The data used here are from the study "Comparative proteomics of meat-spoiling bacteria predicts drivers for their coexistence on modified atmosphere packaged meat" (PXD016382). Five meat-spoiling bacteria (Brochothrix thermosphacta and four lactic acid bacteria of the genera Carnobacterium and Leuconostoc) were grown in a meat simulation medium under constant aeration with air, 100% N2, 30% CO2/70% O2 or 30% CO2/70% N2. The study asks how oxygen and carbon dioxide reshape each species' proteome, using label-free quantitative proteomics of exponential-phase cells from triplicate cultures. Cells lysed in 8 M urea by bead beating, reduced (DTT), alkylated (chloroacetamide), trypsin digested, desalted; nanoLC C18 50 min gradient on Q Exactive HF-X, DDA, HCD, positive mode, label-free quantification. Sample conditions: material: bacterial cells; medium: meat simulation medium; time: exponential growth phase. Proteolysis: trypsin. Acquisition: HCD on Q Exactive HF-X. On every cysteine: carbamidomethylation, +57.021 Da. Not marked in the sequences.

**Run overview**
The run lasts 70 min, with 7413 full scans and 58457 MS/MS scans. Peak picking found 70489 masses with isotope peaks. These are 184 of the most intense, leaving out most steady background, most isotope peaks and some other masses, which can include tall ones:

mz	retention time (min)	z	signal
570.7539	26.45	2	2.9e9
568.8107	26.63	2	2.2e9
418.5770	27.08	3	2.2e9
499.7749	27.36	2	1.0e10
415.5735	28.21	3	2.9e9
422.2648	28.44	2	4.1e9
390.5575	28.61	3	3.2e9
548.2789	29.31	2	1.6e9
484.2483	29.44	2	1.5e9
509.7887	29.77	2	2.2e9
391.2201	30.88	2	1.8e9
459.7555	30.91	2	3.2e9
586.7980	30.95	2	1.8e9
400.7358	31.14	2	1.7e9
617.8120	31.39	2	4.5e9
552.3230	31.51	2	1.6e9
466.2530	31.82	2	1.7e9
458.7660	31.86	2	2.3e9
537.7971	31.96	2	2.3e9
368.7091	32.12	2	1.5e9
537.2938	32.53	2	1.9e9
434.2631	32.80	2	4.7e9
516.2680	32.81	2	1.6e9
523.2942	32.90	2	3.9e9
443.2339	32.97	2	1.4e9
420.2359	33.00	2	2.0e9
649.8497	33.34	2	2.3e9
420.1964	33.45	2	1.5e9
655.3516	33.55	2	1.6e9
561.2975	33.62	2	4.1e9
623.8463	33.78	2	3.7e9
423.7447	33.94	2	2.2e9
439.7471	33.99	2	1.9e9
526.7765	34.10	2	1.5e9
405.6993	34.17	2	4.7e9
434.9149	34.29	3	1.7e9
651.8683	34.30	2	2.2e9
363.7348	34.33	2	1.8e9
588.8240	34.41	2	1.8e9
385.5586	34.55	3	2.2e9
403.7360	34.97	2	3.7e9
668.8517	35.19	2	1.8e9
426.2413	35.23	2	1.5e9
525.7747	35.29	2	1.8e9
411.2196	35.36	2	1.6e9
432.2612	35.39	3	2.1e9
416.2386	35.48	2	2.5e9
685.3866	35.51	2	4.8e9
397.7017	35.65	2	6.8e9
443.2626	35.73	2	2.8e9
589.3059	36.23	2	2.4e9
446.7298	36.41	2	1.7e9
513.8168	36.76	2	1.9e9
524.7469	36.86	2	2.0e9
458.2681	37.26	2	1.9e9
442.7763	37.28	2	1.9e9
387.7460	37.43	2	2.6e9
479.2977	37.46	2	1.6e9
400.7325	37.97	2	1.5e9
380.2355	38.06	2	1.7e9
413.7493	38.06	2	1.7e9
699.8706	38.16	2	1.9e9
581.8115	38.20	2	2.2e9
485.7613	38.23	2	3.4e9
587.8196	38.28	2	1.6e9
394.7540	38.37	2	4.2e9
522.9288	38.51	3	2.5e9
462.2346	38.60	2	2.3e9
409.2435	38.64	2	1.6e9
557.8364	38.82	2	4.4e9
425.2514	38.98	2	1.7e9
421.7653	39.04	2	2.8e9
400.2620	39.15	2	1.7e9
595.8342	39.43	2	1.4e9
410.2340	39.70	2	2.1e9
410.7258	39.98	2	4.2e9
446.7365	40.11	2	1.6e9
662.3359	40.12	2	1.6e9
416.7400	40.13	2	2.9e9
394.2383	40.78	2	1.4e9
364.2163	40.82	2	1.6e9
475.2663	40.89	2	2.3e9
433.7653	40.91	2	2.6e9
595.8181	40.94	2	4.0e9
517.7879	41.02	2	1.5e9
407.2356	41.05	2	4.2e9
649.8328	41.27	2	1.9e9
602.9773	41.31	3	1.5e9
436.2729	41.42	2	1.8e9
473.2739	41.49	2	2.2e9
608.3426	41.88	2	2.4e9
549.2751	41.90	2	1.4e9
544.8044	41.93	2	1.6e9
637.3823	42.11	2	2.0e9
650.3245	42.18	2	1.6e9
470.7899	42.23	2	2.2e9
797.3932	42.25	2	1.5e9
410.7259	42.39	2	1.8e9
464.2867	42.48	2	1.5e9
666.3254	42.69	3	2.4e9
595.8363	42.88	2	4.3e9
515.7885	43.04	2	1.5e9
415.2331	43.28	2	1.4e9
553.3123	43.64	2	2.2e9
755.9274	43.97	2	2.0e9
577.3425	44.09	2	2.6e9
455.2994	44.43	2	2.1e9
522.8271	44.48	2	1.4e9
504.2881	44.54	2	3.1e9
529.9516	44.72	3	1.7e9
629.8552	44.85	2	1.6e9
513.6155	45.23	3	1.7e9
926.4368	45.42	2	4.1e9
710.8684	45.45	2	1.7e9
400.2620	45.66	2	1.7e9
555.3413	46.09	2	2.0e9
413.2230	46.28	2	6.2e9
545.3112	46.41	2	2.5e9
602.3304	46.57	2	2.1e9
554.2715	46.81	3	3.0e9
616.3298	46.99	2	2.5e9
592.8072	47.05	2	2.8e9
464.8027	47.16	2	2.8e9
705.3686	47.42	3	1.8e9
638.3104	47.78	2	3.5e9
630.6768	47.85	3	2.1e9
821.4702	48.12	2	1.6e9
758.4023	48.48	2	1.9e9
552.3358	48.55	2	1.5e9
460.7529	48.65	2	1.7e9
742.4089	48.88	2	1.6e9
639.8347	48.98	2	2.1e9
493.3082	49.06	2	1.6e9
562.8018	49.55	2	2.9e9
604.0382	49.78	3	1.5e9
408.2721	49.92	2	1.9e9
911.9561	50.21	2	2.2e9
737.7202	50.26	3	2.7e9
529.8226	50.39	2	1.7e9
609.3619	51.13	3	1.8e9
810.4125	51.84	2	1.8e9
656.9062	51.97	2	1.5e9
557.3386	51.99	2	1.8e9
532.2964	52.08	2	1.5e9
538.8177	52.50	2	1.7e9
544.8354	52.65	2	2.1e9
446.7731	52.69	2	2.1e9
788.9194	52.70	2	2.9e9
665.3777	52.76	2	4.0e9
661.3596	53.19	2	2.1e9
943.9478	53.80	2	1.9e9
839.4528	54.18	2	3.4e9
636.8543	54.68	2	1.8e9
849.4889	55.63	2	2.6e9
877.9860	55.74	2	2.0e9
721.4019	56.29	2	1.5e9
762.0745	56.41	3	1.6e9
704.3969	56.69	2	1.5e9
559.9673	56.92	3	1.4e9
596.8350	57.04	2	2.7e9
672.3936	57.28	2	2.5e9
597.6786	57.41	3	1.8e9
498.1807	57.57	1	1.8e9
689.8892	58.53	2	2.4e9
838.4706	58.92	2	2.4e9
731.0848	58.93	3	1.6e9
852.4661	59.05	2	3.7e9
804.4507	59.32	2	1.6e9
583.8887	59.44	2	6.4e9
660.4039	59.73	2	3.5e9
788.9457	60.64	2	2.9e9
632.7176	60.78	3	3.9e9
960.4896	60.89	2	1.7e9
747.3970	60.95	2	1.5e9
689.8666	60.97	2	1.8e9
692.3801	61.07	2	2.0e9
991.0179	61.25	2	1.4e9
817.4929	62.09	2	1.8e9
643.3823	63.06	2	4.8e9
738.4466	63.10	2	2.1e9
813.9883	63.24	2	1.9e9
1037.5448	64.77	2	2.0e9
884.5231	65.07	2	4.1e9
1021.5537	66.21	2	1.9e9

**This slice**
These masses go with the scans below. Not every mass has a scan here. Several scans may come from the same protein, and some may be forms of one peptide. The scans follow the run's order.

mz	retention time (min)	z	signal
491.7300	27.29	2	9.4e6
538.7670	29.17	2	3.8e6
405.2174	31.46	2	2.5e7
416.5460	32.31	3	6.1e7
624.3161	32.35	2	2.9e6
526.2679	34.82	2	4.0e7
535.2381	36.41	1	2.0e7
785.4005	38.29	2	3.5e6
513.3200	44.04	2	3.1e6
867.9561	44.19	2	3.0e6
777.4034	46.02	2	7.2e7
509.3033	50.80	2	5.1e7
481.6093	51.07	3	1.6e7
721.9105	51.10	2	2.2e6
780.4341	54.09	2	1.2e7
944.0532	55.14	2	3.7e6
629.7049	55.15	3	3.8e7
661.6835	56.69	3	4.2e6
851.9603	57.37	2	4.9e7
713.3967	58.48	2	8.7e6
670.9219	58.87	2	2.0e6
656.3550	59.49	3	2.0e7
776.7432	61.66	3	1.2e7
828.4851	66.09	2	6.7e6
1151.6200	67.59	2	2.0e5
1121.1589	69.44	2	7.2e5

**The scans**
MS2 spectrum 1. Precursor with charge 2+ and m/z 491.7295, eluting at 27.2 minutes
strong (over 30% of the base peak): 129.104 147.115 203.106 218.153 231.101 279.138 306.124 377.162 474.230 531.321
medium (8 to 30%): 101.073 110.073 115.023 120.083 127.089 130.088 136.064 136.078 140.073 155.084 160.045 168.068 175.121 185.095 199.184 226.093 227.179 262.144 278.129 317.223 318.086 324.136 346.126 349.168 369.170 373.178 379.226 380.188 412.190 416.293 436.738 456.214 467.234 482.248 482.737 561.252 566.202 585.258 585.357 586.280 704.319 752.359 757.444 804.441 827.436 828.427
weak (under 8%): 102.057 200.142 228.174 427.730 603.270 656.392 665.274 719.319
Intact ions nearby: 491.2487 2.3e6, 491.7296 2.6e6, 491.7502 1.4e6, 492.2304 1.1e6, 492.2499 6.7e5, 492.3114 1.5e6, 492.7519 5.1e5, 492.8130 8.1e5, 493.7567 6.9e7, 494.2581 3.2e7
Leading candidate: TEDEKTPY
Certainty: highly likely, 85%
From: Cof-type HAD-IIB family hydrolase (BTBSAS_90003, A0A1D2LPH8)
Annotated peaks: 279.138 = y2, 380.188 = y3, 752.359 = y6, 231.101 = b2, 346.126 = b3, 603.270 = b5, 704.319 = b6, 585.258 = b5-18, 203.106 = a2, 373.178 = internal-DEK, 474.230 = internal-DEKT, 102.057 = E immonium, 136.078 = Y immonium

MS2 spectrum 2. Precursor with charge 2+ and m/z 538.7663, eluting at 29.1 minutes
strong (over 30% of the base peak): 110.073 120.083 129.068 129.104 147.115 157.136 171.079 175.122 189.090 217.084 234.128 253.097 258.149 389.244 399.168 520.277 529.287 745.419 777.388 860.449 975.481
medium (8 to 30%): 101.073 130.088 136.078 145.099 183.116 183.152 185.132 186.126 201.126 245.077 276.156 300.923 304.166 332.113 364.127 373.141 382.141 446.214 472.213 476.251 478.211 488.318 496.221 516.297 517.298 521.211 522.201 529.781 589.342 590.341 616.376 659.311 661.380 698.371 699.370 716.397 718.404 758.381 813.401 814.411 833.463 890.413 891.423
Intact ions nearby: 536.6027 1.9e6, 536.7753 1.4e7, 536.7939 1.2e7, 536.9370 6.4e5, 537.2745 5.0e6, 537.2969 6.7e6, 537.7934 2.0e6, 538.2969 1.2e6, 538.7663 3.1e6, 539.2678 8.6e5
Leading candidate: TDDEQVIEK
Certainty: almost certain, 99%
From: Polyketide cyclase (CNY62_03600, A0A291BWF3)
Annotated peaks: 147.115 = y1, 276.156 = y2, 389.244 = y3, 488.318 = y4, 616.376 = y5, 745.419 = y6, 860.449 = y7, 975.481 = y8, 217.084 = b2, 332.113 = b3, 129.104 = y1-18, 130.088 = y1-17, 258.149 = y2-18, 189.090 = a2, 373.141 = internal-DEQ, 472.213 = internal-DEQV, 101.073 = Q immonium

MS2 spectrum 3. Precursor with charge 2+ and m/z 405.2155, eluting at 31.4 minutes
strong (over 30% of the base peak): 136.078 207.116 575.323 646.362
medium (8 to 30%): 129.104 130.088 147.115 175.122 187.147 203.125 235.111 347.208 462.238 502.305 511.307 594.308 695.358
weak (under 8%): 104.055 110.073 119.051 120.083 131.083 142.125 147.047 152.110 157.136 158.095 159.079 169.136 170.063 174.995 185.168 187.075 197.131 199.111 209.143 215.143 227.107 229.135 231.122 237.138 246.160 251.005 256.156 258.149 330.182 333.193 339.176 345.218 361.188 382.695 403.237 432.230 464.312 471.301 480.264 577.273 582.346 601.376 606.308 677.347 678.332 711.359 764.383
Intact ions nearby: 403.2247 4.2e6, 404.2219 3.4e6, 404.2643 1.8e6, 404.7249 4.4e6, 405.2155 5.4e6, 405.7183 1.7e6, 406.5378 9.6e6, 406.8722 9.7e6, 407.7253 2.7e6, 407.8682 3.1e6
Leading candidate: YALDTAR
Certainty: highly likely, 90%
From: cysteine desulfurase (CNY62_09945, A0A1D2JWW4)
Annotated peaks: 175.122 = y1, 246.160 = y2, 347.208 = y3, 462.238 = y4, 575.323 = y5, 646.362 = y6, 235.111 = b2, 158.095 = y1-17, 229.135 = y2-17, 330.182 = b3-18, 207.116 = a2, 136.078 = Y immonium

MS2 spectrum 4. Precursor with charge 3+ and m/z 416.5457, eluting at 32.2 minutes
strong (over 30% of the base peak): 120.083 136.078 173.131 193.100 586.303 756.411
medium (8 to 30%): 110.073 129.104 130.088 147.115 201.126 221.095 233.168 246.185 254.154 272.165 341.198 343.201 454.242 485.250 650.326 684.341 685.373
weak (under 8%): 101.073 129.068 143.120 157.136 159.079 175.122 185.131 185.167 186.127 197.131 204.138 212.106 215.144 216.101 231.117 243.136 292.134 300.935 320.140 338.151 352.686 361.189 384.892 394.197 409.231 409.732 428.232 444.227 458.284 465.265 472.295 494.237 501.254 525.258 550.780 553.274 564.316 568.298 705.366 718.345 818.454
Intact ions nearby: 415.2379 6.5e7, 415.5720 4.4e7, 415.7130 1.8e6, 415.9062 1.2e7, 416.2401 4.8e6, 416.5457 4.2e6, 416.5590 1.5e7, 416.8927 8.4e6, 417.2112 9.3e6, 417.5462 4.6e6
Leading candidate: FLEAHPNYEK
Certainty: almost certain, 99%
From: 16S rRNA (cytosine(967)-C(5))-methyltransferase (CNY62_11780, A0A1D2LEB1)
Annotated peaks: 147.115 = y1, 553.274 = y4, 650.326 = y5, 394.197 = y6^2, 494.237 = y8^2, 550.780 = y9^2, 129.104 = y1-18, 130.088 = y1-17, 233.168 = a2, 320.140 = internal-EAH-18, 338.151 = internal-EAH, 110.073 = H immonium, 120.083 = F immonium, 136.078 = Y immonium

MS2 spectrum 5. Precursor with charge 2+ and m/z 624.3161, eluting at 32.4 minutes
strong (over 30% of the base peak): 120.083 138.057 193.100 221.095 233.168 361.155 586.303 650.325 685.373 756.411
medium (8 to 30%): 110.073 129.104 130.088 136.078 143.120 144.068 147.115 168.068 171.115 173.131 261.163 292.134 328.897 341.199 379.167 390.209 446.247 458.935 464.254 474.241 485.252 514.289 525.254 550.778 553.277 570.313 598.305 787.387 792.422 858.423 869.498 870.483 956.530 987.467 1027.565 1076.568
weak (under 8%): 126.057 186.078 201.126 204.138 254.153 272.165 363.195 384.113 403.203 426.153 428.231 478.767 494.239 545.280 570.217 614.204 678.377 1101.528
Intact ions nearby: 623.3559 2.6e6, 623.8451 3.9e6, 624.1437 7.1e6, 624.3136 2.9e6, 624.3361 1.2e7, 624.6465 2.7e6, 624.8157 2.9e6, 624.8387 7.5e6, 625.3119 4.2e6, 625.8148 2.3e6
The same neutral mass as scan 4, in a different charge state and at about the same time. Recurring here: scan 4's y1, y5, y8^2 and y9^2.
Leading candidate: FLEAHPNYEK
Certainty: almost certain, 99%
From: 16S rRNA (cytosine(967)-C(5))-methyltransferase (CNY62_11780, A0A1D2LEB1)
Annotated peaks: 147.115 = y1, 650.325 = y5, 787.387 = y6, 858.423 = y7, 987.467 = y8, 494.239 = y8^2, 550.778 = y9^2, 261.163 = b2, 390.209 = b3, 598.305 = b5, 129.104 = y1-18, 130.088 = y1-17, 233.168 = a2, 570.313 = a5, 110.073 = H immonium, 120.083 = F immonium, 136.078 = Y immonium
Probable second peptide in the scan: GYASIAVTGSHGK (2+, m/z 624.33): 204.138 = y2, 221.095 = b2, 292.134 = b3, 341.199 = y3, 379.167 = b4, 428.231 = y4, 485.252 = y5, 586.303 = y6, 685.373 = y7, 756.411 = y8, 869.498 = y9, 956.530 = y10, 1027.565 = y11

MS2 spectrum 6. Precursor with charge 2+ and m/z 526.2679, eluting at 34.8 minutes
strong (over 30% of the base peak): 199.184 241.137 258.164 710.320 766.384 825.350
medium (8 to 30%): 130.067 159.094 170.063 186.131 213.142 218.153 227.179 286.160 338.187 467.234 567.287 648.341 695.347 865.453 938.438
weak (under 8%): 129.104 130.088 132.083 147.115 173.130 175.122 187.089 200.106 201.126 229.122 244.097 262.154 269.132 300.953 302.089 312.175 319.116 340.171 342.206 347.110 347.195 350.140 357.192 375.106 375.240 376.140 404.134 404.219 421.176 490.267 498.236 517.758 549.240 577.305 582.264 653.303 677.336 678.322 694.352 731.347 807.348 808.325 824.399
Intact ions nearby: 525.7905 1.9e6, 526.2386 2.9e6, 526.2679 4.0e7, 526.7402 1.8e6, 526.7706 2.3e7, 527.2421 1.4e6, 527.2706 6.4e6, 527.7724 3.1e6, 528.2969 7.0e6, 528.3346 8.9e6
Leading candidate: WVAQYGEAK
Certainty: highly likely, 90%
From: 16S rRNA (cytosine(967)-C(5))-methyltransferase (CNY62_11780, A0A1D2LEB1)
Annotated peaks: 147.115 = y1, 218.153 = y2, 347.195 = y3, 404.219 = y4, 567.287 = y5, 695.347 = y6, 766.384 = y7, 865.453 = y8, 286.160 = b2, 129.104 = y1-18, 130.088 = y1-17, 201.126 = y2-17, 677.336 = y6-18, 678.322 = y6-17, 258.164 = a2, 517.758 = p-17^2, 350.140 = internal-YGE, 421.176 = internal-YGEA, 159.094 = W immonium
Probable second peptide in the scan: LIDGADEYR (2+, m/z 526.26): 175.122 = y1, 227.179 = b2, 338.187 = y2, 342.206 = b3, 467.234 = y3, 582.264 = y4, 653.303 = y5, 710.320 = y6, 825.350 = y7, 938.438 = y8

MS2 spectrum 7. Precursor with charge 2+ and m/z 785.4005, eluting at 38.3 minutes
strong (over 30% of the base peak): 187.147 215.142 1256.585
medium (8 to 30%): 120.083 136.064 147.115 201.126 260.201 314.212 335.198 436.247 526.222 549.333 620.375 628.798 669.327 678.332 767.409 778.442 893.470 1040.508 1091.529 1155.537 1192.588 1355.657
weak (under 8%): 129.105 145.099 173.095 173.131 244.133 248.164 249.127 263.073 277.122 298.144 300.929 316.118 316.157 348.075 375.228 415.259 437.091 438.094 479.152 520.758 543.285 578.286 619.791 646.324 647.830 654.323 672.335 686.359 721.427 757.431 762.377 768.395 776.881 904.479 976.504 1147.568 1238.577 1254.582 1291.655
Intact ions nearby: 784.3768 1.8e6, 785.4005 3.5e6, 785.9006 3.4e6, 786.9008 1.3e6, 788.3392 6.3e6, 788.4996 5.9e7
Leading candidate: TIVTDM[+15.9949]DGTALTSTK
Certainty: almost certain, 99%
From: Cof-type HAD-IIB family hydrolase (BTBSAS_90003, A0A1D2LPH8)
Annotated peaks: 147.115 = y1, 248.164 = y2, 335.198 = y3, 436.247 = y4, 549.333 = y5, 620.375 = y6, 778.442 = y8, 893.470 = y9, 1040.508 = y10, 520.758 = y10^2, 1155.537 = y11, 1256.585 = y12, 628.798 = y12^2, 1355.657 = y13, 678.332 = y13^2, 215.142 = b2, 314.212 = b3, 415.259 = b4, 129.105 = y1-18, 976.504 = y10-64, 1192.588 = y12-64, 1238.577 = y12-18, 619.791 = y12-18^2, 1291.655 = y13-64, 669.327 = y13-18^2, 187.147 = a2, 776.881 = p-17^2, 145.099 = internal-TA-28, 173.095 = internal-TA, 173.131 = internal-VT-28, 201.126 = internal-VT, 263.073 = internal-DM[+15.9949], 298.144 = internal-VTD-18, 316.157 = internal-VTD, 479.152 = internal-TDM[+15.9949]D

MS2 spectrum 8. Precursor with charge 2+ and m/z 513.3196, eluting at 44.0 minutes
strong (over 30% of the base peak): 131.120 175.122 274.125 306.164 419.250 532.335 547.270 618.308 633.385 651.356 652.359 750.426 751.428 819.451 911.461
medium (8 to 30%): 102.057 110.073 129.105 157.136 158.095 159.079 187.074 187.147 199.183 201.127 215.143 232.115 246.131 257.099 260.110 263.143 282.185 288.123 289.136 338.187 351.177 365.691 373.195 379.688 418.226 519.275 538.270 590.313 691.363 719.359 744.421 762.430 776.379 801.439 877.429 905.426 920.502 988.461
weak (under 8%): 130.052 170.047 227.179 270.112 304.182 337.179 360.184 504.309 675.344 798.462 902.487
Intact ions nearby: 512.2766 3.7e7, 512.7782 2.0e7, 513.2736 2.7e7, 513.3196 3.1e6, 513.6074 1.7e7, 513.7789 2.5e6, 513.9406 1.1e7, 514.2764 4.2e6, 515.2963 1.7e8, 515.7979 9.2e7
Leading candidate: unidentified

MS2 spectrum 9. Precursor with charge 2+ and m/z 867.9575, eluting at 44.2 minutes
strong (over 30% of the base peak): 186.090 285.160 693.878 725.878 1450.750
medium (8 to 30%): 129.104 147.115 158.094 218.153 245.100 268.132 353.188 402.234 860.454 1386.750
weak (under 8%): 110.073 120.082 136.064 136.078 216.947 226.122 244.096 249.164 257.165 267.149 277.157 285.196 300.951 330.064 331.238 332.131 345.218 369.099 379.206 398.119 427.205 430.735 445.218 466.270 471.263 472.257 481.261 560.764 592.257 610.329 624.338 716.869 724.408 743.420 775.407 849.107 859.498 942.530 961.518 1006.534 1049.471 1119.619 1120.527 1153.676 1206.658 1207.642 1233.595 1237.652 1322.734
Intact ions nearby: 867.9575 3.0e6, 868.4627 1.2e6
Leading candidate: NAVPM[+15.9949]SIM[+15.9949]EQTVAIAK
Certainty: almost certain, 99%
From: Cof-type HAD-IIB family hydrolase (BTBSAS_90003, A0A1D2LPH8)
Annotated peaks: 147.115 = y1, 218.153 = y2, 331.238 = y3, 859.498 = y8, 1006.534 = y9, 1119.619 = y10, 1206.658 = y11, 1450.750 = y13, 725.878 = y13^2, 775.407 = y14^2, 186.090 = b2, 285.160 = b3, 129.104 = y1-18, 1386.750 = y13-64, 693.878 = y13-64^2, 716.869 = y13-18^2, 267.149 = b3-18, 268.132 = b3-17, 158.094 = a2, 257.165 = a3, 245.100 = internal-PM[+15.9949], 332.131 = internal-PM[+15.9949]S, 445.218 = internal-PM[+15.9949]SI, 592.257 = internal-PM[+15.9949]SIM[+15.9949]

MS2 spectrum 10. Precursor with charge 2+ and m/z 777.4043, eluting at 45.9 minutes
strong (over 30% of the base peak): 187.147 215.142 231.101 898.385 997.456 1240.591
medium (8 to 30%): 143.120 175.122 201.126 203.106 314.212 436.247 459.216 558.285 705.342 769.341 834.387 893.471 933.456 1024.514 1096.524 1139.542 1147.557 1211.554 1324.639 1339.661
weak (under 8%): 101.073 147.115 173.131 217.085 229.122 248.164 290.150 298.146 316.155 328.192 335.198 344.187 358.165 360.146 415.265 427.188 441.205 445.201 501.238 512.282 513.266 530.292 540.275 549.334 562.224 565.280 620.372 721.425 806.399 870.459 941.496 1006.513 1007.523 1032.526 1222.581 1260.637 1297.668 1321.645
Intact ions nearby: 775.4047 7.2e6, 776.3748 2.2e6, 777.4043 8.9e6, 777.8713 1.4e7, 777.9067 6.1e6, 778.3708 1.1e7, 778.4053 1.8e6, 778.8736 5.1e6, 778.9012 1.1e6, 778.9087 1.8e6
Relative to scan 7, the neutral mass is about 15.99 Da lighter. Recurring here: that scan's b4, y1, y2, y3, y4, y5, y6 and y9. Moved by the same mass: that scan's y10 to 1024.514, y11 to 1139.542, y12 to 1240.591, y13 to 1339.661.
Leading candidate: TIVTDMDGTALTSTK
Certainty: almost certain, 99%
From: Cof-type HAD-IIB family hydrolase (BTBSAS_90003, A0A1D2LPH8)
Annotated peaks: 147.115 = y1, 248.164 = y2, 335.198 = y3, 436.247 = y4, 549.334 = y5, 620.372 = y6, 721.425 = y7, 893.471 = y9, 1024.514 = y10, 1139.542 = y11, 1240.591 = y12, 1339.661 = y13, 215.142 = b2, 314.212 = b3, 415.265 = b4, 530.292 = b5, 1222.581 = y12-18, 1321.645 = y13-18, 512.282 = b5-18, 187.147 = a2, 173.131 = internal-VT-28, 201.126 = internal-VT, 217.085 = internal-TD, 298.146 = internal-VTD-18, 316.155 = internal-VTD

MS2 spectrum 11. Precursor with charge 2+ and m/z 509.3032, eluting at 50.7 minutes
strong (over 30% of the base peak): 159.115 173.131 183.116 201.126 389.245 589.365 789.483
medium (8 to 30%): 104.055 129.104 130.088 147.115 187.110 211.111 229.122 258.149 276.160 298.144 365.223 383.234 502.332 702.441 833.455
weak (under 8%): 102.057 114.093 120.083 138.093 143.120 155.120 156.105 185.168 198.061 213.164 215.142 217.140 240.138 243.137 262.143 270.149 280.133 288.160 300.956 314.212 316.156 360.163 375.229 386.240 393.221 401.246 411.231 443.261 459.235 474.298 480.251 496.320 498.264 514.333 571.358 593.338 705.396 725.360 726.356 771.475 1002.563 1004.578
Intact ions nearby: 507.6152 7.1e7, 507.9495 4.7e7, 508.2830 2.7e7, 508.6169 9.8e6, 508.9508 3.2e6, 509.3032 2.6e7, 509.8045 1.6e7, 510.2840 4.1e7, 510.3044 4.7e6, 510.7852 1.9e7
Leading candidate: EVSLSILEK
Certainty: almost certain, 99%
From: 16S rRNA (cytosine(967)-C(5))-methyltransferase (CNY62_11780, A0A1D2LEB1)
Annotated peaks: 147.115 = y1, 276.160 = y2, 389.245 = y3, 502.332 = y4, 589.365 = y5, 789.483 = y7, 229.122 = b2, 316.156 = b3, 129.104 = y1-18, 130.088 = y1-17, 258.149 = y2-18, 571.358 = y5-18, 771.475 = y7-18, 386.240 = y7-18^2, 211.111 = b2-18, 298.144 = b3-18, 411.231 = b4-18, 498.264 = b5-18, 102.057 = a1, 201.126 = a2, 288.160 = a3, 159.115 = internal-VS-28, 187.110 = internal-VS, 215.142 = internal-LE-28, 243.137 = internal-LE, 314.212 = internal-LSI, 401.246 = internal-SLSI

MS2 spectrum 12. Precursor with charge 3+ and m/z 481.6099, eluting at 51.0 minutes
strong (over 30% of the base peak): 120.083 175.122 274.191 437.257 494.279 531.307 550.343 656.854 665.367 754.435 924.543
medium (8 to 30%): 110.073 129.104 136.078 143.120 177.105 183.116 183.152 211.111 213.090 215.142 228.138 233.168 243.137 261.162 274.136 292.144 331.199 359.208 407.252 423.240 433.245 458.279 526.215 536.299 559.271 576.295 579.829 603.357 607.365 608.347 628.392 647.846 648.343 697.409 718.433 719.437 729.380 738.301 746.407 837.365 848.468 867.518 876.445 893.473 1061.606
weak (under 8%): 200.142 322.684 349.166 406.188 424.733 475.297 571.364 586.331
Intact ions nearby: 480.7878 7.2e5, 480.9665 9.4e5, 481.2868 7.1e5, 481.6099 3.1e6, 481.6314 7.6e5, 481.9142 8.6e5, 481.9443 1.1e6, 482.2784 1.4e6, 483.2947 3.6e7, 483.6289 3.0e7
Leading candidate: LNGPHGIGFLYVR
Certainty: almost certain, 99%
From: cysteine desulfurase (CNY62_09945, A0A1D2JWW4)
Annotated peaks: 175.122 = y1, 274.191 = y2, 437.257 = y3, 550.343 = y4, 697.409 = y5, 754.435 = y6, 867.518 = y7, 924.543 = y8, 1061.606 = y9, 531.307 = y9^2, 579.829 = y10^2, 608.347 = y11^2, 665.367 = y12^2, 228.138 = b2, 576.295 = b6, 746.407 = b8, 893.473 = b9, 656.854 = y12-17^2, 211.111 = b2-17, 559.271 = b6-17, 729.380 = b8-17, 876.445 = b9-17, 200.142 = a2, 233.168 = internal-FL-28, 261.162 = internal-FL, 292.144 = internal-GPH, 349.166 = internal-GPHG, 406.188 = internal-NGPH, 110.073 = H immonium, 120.083 = F immonium, 136.078 = Y immonium

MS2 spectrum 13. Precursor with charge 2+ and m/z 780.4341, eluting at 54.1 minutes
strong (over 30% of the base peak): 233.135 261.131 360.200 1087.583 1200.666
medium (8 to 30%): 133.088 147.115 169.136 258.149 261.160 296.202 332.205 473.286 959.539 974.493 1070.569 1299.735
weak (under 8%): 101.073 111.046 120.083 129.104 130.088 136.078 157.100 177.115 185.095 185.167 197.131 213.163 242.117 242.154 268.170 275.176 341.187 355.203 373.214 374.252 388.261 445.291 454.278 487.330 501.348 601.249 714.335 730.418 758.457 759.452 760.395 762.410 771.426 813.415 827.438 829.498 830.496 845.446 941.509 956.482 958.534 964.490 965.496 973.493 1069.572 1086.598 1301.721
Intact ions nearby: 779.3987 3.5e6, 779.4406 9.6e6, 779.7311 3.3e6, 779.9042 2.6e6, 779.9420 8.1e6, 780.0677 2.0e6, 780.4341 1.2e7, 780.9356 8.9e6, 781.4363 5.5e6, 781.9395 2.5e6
Leading candidate: M[+15.9949]LVIIEDNELLNK
Certainty: almost certain, 99%
From: Cof-type HAD-IIB family hydrolase (BTBSAS_90003, A0A1D2LPH8)
Annotated peaks: 147.115 = y1, 261.160 = y2, 487.330 = y4, 730.418 = y6, 845.446 = y7, 974.493 = y8, 1087.583 = y9, 1200.666 = y10, 1299.735 = y11, 261.131 = b2, 360.200 = b3, 473.286 = b4, 129.104 = y1-18, 130.088 = y1-17, 827.438 = y7-18, 956.482 = y8-18, 1069.572 = y9-18, 197.131 = b2-64, 296.202 = b3-64, 233.135 = a2, 332.205 = a3, 445.291 = a4, 771.426 = p-18^2, 185.167 = internal-LV-28, 213.163 = internal-LV

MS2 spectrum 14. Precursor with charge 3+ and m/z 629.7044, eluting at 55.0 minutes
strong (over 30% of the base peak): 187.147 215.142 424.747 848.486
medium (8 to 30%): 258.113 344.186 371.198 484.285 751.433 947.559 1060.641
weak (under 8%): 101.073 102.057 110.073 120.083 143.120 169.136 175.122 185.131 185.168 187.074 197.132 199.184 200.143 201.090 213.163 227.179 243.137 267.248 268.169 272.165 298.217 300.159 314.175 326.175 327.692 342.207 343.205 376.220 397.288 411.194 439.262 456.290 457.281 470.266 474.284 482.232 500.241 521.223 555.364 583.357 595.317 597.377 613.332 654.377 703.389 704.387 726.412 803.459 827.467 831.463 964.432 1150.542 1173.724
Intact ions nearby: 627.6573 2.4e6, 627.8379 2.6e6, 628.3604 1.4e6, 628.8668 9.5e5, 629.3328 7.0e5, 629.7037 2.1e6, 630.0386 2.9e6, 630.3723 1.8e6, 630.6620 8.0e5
Leading candidate: TLEIGEALLVPPHQTLR
Certainty: almost certain, 99%
From: 16S rRNA (cytosine(967)-C(5))-methyltransferase (CNY62_11780, A0A1D2LEB1)
Annotated peaks: 175.122 = y1, 654.377 = y5, 327.692 = y5^2, 751.433 = y6, 376.220 = y6^2, 848.486 = y7, 424.747 = y7^2, 947.559 = y8, 474.284 = y8^2, 1060.641 = y9, 1173.724 = y10, 215.142 = b2, 344.186 = b3, 827.467 = b8, 831.463 = y7-17, 197.132 = b2-18, 326.175 = b3-18, 439.262 = b4-18, 187.147 = a2, 185.131 = internal-AL, 185.168 = internal-LV-28, 187.074 = internal-GE, 199.184 = internal-LL-28, 201.090 = internal-EA, 213.163 = internal-LV, 227.179 = internal-LL, 243.137 = internal-LE, 258.113 = internal-GEA, 298.217 = internal-ALL, 300.159 = internal-EIG, 314.175 = internal-EAL, 343.205 = internal-QTL, 371.198 = internal-IGEA, 397.288 = internal-ALLV, 101.073 = Q immonium, 102.057 = E immonium, 110.073 = H immonium

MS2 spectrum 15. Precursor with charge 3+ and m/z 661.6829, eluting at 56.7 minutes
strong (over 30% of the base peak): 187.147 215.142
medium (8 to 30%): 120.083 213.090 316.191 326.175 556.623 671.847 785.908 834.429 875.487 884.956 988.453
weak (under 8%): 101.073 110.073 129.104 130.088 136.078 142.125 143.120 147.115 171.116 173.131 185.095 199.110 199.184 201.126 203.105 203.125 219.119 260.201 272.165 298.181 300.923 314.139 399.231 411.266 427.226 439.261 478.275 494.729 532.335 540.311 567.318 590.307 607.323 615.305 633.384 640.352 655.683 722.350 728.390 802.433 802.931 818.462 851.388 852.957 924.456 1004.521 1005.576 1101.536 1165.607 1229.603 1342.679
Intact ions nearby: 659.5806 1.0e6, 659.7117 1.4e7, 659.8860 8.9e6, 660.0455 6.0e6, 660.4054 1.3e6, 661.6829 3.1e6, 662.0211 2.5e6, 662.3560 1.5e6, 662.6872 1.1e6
Leading candidate: TITPDILGALHEDEAM[+15.9949]LK
Certainty: almost certain, 99%
From: Cof-type HAD-IIB family hydrolase (BTBSAS_90003, A0A1D2LPH8)
Annotated peaks: 147.115 = y1, 260.201 = y2, 478.275 = y4, 607.323 = y5, 722.350 = y6, 851.388 = y7, 988.453 = y8, 494.729 = y8^2, 1101.536 = y9, 1229.603 = y11, 615.305 = y11^2, 1342.679 = y12, 671.847 = y12^2, 728.390 = y13^2, 785.908 = y14^2, 834.429 = y15^2, 556.623 = y15^3, 884.956 = y16^2, 590.307 = y16^3, 215.142 = b2, 316.191 = b3, 129.104 = y1-18, 130.088 = y1-17, 924.456 = y8-64, 1165.607 = y11-64, 802.433 = y15-64^2, 852.957 = y16-64^2, 298.181 = b3-18, 187.147 = a2, 640.352 = p-64^3, 655.683 = p-18^3, 143.120 = internal-LG-28, 171.116 = internal-LG, 185.095 = internal-PD-28, 199.110 = internal-TP, 213.090 = internal-PD, 314.139 = internal-TPD, 326.175 = internal-PDI, 399.231 = internal-DILG, 427.226 = internal-ITPD, 439.261 = internal-PDIL, 567.318 = internal-PDILGA, 110.073 = H immonium, 802.931 = y15-64^2 13C

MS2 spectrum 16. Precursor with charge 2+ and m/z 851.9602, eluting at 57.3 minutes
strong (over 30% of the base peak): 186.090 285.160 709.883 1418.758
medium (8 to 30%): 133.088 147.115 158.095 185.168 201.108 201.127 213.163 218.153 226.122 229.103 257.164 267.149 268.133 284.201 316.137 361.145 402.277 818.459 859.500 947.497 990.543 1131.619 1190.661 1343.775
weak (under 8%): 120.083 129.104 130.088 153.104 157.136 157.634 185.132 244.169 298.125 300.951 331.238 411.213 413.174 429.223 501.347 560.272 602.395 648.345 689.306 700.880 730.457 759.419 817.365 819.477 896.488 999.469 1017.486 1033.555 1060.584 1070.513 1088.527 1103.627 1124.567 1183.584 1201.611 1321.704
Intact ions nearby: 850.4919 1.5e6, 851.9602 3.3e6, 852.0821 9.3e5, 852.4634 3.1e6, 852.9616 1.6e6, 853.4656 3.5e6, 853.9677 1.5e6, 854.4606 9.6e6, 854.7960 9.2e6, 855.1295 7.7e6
Compared with scan 9, the neutral mass is about 31.99 Da lighter. Recurring here: that scan's b2, b3, y1, y2, y3 and y8. Shifted by that mass, divided by the ion's charge: scan 9's y13 to 1418.758, y13^2 to 709.883, y14^2 to 759.419.
Leading candidate: NAVPMSIMEQTVAIAK
Certainty: almost certain, 99%
From: Cof-type HAD-IIB family hydrolase (BTBSAS_90003, A0A1D2LPH8)
Annotated peaks: 147.115 = y1, 218.153 = y2, 331.238 = y3, 402.277 = y4, 501.347 = y5, 602.395 = y6, 730.457 = y7, 859.500 = y8, 990.543 = y9, 1103.627 = y10, 1190.661 = y11, 1321.704 = y12, 1418.758 = y13, 709.883 = y13^2, 759.419 = y14^2, 186.090 = b2, 285.160 = b3, 129.104 = y1-18, 130.088 = y1-17, 201.127 = y2-17, 700.880 = y13-18^2, 267.149 = b3-18, 268.133 = b3-17, 158.095 = a2, 257.164 = a3, 157.136 = internal-AI-28, 185.132 = internal-AI, 201.108 = internal-PM-28, 229.103 = internal-PM, 284.201 = internal-VAI, 298.125 = internal-PMS-18, 316.137 = internal-PMS, 429.223 = internal-PMSI, 689.306 = internal-PMSIME

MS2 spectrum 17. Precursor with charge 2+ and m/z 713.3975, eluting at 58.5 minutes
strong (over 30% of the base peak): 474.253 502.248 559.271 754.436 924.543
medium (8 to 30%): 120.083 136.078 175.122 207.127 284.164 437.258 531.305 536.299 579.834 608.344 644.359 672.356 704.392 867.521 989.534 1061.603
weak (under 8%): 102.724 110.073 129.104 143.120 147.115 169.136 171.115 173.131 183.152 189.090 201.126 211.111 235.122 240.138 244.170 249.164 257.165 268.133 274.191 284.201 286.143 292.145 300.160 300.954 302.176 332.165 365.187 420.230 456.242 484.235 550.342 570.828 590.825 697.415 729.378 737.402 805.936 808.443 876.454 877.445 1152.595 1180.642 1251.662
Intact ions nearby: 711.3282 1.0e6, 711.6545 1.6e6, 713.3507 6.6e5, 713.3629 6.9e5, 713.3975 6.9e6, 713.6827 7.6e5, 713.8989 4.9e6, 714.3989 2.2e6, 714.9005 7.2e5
Against scan 12, the neutral mass is about 17.03 Da lighter. The peaks in common include scan 12's y5, y6, y7, y8, y9, y9^2, y10^2 and y11^2. Moved by the same mass: scan 12's b2 to 211.111, b6 to 559.271, b8 to 729.378, b9 to 876.454.
Leading candidate: LN[-17.0265]GPHGIGFLYVR
Certainty: more likely than not, 75%
From: cysteine desulfurase (CNY62_09945, A0A1D2JWW4), if the peptide is right
Annotated peaks: 175.122 = y1, 274.191 = y2, 437.258 = y3, 550.342 = y4, 697.415 = y5, 754.436 = y6, 867.521 = y7, 924.543 = y8, 1061.603 = y9, 531.305 = y9^2, 579.834 = y10^2, 608.344 = y11^2, 211.111 = b2, 268.133 = b3, 365.187 = b4, 502.248 = b5, 559.271 = b6, 672.356 = b7, 729.378 = b8, 876.454 = b9, 989.534 = b10, 1152.595 = b11, 1251.662 = b12, 257.165 = y2-17, 420.230 = y3-17, 737.402 = y6-17, 484.235 = b5-18, 240.138 = a3, 474.253 = a5, 644.359 = a7, 704.392 = p-18^2, 143.120 = internal-GI-28, 171.115 = internal-GI, 207.127 = internal-PH-28, 235.122 = internal-PH, 292.145 = internal-GPH, 110.073 = H immonium, 120.083 = F immonium, 136.078 = Y immonium

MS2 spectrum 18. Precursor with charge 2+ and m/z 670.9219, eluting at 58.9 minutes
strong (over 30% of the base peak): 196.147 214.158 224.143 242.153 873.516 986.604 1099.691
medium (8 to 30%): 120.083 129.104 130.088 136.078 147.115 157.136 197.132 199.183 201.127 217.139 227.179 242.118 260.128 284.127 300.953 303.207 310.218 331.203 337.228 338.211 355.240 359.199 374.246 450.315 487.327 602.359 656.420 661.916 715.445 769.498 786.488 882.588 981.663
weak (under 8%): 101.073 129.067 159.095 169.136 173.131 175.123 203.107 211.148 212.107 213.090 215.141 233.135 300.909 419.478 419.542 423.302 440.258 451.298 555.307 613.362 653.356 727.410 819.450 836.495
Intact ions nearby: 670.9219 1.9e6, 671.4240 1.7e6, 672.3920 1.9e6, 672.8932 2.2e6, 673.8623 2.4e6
Leading candidate: QIIISALDIAGVK
Certainty: almost certain, 99%
From: cysteine desulfurase (CNY62_09945, A0A1D2JWW4)
Annotated peaks: 147.115 = y1, 303.207 = y3, 374.246 = y4, 487.327 = y5, 602.359 = y6, 715.445 = y7, 786.488 = y8, 873.516 = y9, 986.604 = y10, 1099.691 = y11, 242.153 = b2, 355.240 = b3, 129.104 = y1-18, 130.088 = y1-17, 224.143 = b2-18, 337.228 = b3-18, 338.211 = b3-17, 450.315 = b4-18, 451.298 = b4-17, 836.495 = b8-18, 101.073 = a1, 214.158 = a2, 661.916 = p-18^2, 129.067 = internal-AG, 173.131 = internal-IS-28, 199.183 = internal-II-28, 201.127 = internal-IS, 227.179 = internal-II

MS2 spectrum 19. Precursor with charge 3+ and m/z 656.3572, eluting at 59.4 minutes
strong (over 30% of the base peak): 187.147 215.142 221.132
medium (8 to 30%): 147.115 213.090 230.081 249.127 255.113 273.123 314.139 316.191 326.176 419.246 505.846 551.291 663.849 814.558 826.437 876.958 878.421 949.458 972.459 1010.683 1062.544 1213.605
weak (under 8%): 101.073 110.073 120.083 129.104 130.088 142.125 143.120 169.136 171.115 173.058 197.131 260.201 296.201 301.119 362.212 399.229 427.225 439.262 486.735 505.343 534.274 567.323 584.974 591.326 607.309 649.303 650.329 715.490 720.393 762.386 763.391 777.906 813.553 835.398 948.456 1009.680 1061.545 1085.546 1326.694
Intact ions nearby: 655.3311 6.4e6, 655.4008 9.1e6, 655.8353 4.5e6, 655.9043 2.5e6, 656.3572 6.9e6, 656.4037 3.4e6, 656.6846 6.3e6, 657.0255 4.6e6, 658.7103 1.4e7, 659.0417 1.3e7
Against scan 15, the neutral mass is about 15.98 Da lighter. Recurring here: that scan's b2, b3, y1 and y2. Moved by the same mass, divided by the ion's charge: scan 15's y7 to 835.398, y8 to 972.459, y8^2 to 486.735, y9 to 1085.546, y11 to 1213.605.
Leading candidate: TITPDILGALHEDEAMLK
Certainty: almost certain, 99%
From: Cof-type HAD-IIB family hydrolase (BTBSAS_90003, A0A1D2LPH8)
Annotated peaks: 147.115 = y1, 260.201 = y2, 591.326 = y5, 835.398 = y7, 972.459 = y8, 486.735 = y8^2, 1085.546 = y9, 1213.605 = y11, 607.309 = y11^2, 1326.694 = y12, 663.849 = y12^2, 720.393 = y13^2, 777.906 = y14^2, 826.437 = y15^2, 551.291 = y15^3, 876.958 = y16^2, 584.974 = y16^3, 215.142 = b2, 316.191 = b3, 129.104 = y1-18, 130.088 = y1-17, 534.274 = y9-18^2, 197.131 = b2-18, 187.147 = a2, 143.120 = internal-LG-28, 171.115 = internal-LG, 213.090 = internal-PD, 314.139 = internal-TPD, 326.176 = internal-PDI, 399.229 = internal-DILG, 427.225 = internal-ITPD, 439.262 = internal-PDIL, 567.323 = internal-PDILGA, 110.073 = H immonium

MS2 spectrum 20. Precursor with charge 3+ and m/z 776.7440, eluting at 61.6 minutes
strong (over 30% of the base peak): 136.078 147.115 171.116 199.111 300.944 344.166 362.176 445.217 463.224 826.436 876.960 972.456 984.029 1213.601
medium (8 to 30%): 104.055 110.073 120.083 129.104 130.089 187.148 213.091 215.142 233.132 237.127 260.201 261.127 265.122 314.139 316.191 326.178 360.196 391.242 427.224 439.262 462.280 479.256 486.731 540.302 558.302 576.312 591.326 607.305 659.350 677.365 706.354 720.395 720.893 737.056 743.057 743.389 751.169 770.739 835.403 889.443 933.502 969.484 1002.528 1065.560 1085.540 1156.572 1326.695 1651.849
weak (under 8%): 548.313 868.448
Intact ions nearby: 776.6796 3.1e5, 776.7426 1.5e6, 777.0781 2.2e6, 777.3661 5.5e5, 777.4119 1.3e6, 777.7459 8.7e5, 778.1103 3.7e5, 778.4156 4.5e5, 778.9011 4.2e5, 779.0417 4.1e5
Against scan 19, the neutral mass is about 361.16 Da heavier. The peaks in common include scan 19's y8^2, y9, y11, y11^2, y12, y13^2, y15^2 and y16^2. Moved by the same mass: scan 19's b2 to 576.312 (b5 here), b3 to 677.365 (b6 here).
Leading candidate: TPYTITPDILGALHEDEAMLK
Certainty: almost certain, 98%
From: Cof-type HAD-IIB family hydrolase (BTBSAS_90003, A0A1D2LPH8)
Annotated peaks: 147.115 = y1, 260.201 = y2, 391.242 = y3, 462.280 = y4, 591.326 = y5, 706.354 = y6, 835.403 = y7, 972.456 = y8, 486.731 = y8^2, 1085.540 = y9, 1156.572 = y10, 1213.601 = y11, 607.305 = y11^2, 1326.695 = y12, 720.395 = y13^2, 1651.849 = y15, 826.436 = y15^2, 876.960 = y16^2, 933.502 = y17^2, 984.029 = y18^2, 1065.560 = y19^2, 743.057 = y20^3, 199.111 = b2, 362.176 = b3, 463.224 = b4, 576.312 = b5, 677.365 = b6, 889.443 = b8, 1002.528 = b9, 969.484 = b18^2, 129.104 = y1-18, 130.089 = y1-17, 868.448 = y16-17^2, 344.166 = b3-18, 445.217 = b4-18, 558.302 = b5-18, 659.350 = b6-18, 171.116 = a2, 548.313 = a5, 770.739 = p-18^3, 187.148 = internal-TI-28, 213.091 = internal-PD, 215.142 = internal-TI, 233.132 = internal-PY-28, 237.127 = internal-YT-28, 261.127 = internal-PY, 265.122 = internal-YT, 314.139 = internal-TPD, 316.191 = internal-TIT, 326.178 = internal-PDI, 427.224 = internal-ITPD, 439.262 = internal-PDIL, 479.256 = internal-YTIT, 104.055 = M immonium, 110.073 = H immonium, 136.078 = Y immonium, 720.893 = y13^2 13C, 743.389 = y20^3 13C

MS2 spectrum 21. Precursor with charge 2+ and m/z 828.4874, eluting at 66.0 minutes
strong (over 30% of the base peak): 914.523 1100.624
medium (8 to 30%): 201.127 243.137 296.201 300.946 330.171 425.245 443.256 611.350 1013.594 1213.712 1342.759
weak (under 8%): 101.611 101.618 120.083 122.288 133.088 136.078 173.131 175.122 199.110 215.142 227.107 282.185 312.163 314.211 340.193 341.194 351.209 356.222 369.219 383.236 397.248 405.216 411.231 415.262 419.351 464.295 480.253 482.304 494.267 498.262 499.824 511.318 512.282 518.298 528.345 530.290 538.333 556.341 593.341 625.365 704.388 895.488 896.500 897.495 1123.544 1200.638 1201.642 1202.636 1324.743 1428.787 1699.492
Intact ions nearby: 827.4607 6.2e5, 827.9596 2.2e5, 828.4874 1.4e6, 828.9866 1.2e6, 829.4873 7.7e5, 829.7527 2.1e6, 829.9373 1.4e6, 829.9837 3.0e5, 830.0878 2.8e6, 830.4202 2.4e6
Leading candidate: LSIEISVPLWLTER
Certainty: almost certain, 99%
From: 16S rRNA (cytosine(967)-C(5))-methyltransferase (CNY62_11780, A0A1D2LEB1)
Annotated peaks: 175.122 = y1, 405.216 = y3, 518.298 = y4, 704.388 = y5, 914.523 = y7, 1013.594 = y8, 1100.624 = y9, 1213.712 = y10, 1342.759 = y11, 201.127 = b2, 314.211 = b3, 443.256 = b4, 556.341 = b5, 897.495 = y7-17, 1324.743 = y11-18, 296.201 = b3-18, 425.245 = b4-18, 538.333 = b5-18, 625.365 = b6-18, 173.131 = a2, 415.262 = a4, 528.345 = a5, 215.142 = internal-LT, 243.137 = internal-IE, 312.163 = internal-SIE-18, 330.171 = internal-SIE, 356.222 = internal-IEI, 397.248 = internal-ISVP

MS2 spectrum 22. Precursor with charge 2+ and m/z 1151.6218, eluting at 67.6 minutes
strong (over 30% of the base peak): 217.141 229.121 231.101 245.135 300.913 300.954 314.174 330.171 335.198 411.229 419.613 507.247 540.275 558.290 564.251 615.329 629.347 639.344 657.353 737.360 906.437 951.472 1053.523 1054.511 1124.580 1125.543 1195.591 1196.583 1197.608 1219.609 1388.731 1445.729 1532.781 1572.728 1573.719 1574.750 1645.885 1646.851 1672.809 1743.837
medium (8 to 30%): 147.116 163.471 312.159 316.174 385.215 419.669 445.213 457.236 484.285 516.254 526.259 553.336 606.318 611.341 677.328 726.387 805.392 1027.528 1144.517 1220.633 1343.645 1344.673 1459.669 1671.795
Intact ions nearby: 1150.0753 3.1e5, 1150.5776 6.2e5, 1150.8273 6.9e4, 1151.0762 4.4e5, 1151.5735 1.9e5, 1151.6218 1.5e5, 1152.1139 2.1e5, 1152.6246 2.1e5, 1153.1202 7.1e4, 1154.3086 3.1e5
Leading candidate: LDVETVISGPNLLDVMVGN[+0.9840]STK
Certainty: highly likely, 85%
From: Cof-type HAD-IIB family hydrolase (BTBSAS_90003, A0A1D2LPH8)
Annotated peaks: 147.116 = y1, 335.198 = y3, 507.247 = y5, 606.318 = y6, 737.360 = y7, 1388.731 = y13, 1532.781 = y15, 1645.885 = y16, 229.121 = b2, 457.236 = b4, 558.290 = b5, 657.353 = b6, 540.275 = b5-18, 639.344 = b6-18, 312.159 = internal-VET-18, 330.171 = internal-VET

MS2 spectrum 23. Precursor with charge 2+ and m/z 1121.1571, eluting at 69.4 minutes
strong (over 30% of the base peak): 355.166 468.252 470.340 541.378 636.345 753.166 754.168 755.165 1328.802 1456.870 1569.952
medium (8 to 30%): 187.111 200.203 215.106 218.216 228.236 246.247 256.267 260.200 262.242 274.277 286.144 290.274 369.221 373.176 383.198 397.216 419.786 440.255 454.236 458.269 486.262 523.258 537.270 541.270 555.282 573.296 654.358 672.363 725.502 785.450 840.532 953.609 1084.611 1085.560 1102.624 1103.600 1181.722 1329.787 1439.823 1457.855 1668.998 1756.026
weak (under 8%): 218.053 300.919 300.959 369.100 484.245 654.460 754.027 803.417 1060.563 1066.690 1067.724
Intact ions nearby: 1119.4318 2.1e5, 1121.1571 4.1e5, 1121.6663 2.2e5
Leading candidate: DVASLSVIQFDILDALAPLLK
Certainty: almost certain, 99%
From: 16S rRNA (cytosine(967)-C(5))-methyltransferase (CNY62_11780, A0A1D2LEB1)
Annotated peaks: 260.200 = y2, 470.340 = y4, 541.378 = y5, 654.460 = y6, 725.502 = y7, 840.532 = y8, 953.609 = y9, 1066.690 = y10, 1181.722 = y11, 1328.802 = y12, 1456.870 = y13, 1569.952 = y14, 1668.998 = y15, 1756.026 = y16, 215.106 = b2, 286.144 = b3, 373.176 = b4, 486.262 = b5, 573.296 = b6, 672.363 = b7, 785.450 = b8, 1060.563 = b10, 1439.823 = y13-17, 355.166 = b4-18, 468.252 = b5-18, 555.282 = b6-18, 654.358 = b7-18, 187.111 = a2, 458.269 = a5

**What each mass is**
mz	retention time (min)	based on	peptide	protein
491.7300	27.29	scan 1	TEDEKTPY	Cof-type HAD-IIB family hydrolase (A0A1D2LPH8)
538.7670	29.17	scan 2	TDDEQVIEK	Polyketide cyclase (A0A291BWF3)
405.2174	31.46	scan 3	YALDTAR	cysteine desulfurase (A0A1D2JWW4)
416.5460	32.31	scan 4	FLEAHPNYEK	16S rRNA (cytosine(967)-C(5))-methyltransferase (A0A1D2LEB1)
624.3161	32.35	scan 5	FLEAHPNYEK	16S rRNA (cytosine(967)-C(5))-methyltransferase (A0A1D2LEB1)
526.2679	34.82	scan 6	WVAQYGEAK	16S rRNA (cytosine(967)-C(5))-methyltransferase (A0A1D2LEB1)
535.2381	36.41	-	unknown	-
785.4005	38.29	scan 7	TIVTDM[+15.9949]DGTALTSTK	Cof-type HAD-IIB family hydrolase (A0A1D2LPH8)
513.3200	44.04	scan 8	unknown	-
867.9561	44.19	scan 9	NAVPM[+15.9949]SIM[+15.9949]EQTVAIAK	Cof-type HAD-IIB family hydrolase (A0A1D2LPH8)
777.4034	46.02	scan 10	TIVTDMDGTALTSTK	Cof-type HAD-IIB family hydrolase (A0A1D2LPH8)
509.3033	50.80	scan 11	EVSLSILEK	16S rRNA (cytosine(967)-C(5))-methyltransferase (A0A1D2LEB1)
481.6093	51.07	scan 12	LNGPHGIGFLYVR	cysteine desulfurase (A0A1D2JWW4)
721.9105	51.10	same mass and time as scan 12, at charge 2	LNGPHGIGFLYVR	cysteine desulfurase (A0A1D2JWW4)
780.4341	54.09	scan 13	M[+15.9949]LVIIEDNELLNK	Cof-type HAD-IIB family hydrolase (A0A1D2LPH8)
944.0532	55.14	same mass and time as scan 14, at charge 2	TLEIGEALLVPPHQTLR	16S rRNA (cytosine(967)-C(5))-methyltransferase (A0A1D2LEB1)
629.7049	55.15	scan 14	TLEIGEALLVPPHQTLR	16S rRNA (cytosine(967)-C(5))-methyltransferase (A0A1D2LEB1)
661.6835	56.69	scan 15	TITPDILGALHEDEAM[+15.9949]LK	Cof-type HAD-IIB family hydrolase (A0A1D2LPH8)
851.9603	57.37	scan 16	NAVPMSIMEQTVAIAK	Cof-type HAD-IIB family hydrolase (A0A1D2LPH8)
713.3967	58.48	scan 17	LN[-17.0265]GPHGIGFLYVR (uncertain)	cysteine desulfurase (A0A1D2JWW4), if the peptide is right
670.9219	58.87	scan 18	QIIISALDIAGVK	cysteine desulfurase (A0A1D2JWW4)
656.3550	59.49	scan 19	TITPDILGALHEDEAMLK	Cof-type HAD-IIB family hydrolase (A0A1D2LPH8)
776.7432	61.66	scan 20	TPYTITPDILGALHEDEAMLK	Cof-type HAD-IIB family hydrolase (A0A1D2LPH8)
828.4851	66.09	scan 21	LSIEISVPLWLTER	16S rRNA (cytosine(967)-C(5))-methyltransferase (A0A1D2LEB1)
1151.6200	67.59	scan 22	LDVETVISGPNLLDVMVGN[+0.9840]STK	Cof-type HAD-IIB family hydrolase (A0A1D2LPH8)
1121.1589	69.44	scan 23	DVASLSVIQFDILDALAPLLK	16S rRNA (cytosine(967)-C(5))-methyltransferase (A0A1D2LEB1)

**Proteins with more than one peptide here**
- Scans 1, 7, 9, 10, 13, 15, 16, 19, 20 and 22: 7 peptides of Cof-type HAD-IIB family hydrolase (BTBSAS_90003, A0A1D2LPH8). These scans cover residues 8-22, 86-101, 136-174 and 182-203 of its 277 residues.
- Scans 3, 12 and 18: 3 peptides of cysteine desulfurase (CNY62_09945, A0A1D2JWW4). These scans cover residues 45-51, 203-215 and 269-281 of its 380 residues. Scan 17 may belong here too.
- Scans 4, 5, 6, 11, 14, 21 and 23: 6 peptides of 16S rRNA (cytosine(967)-C(5))-methyltransferase (CNY62_11780, A0A1D2LEB1). These scans cover residues 9-17, 146-185, 354-374 and 398-407 of its 445 residues.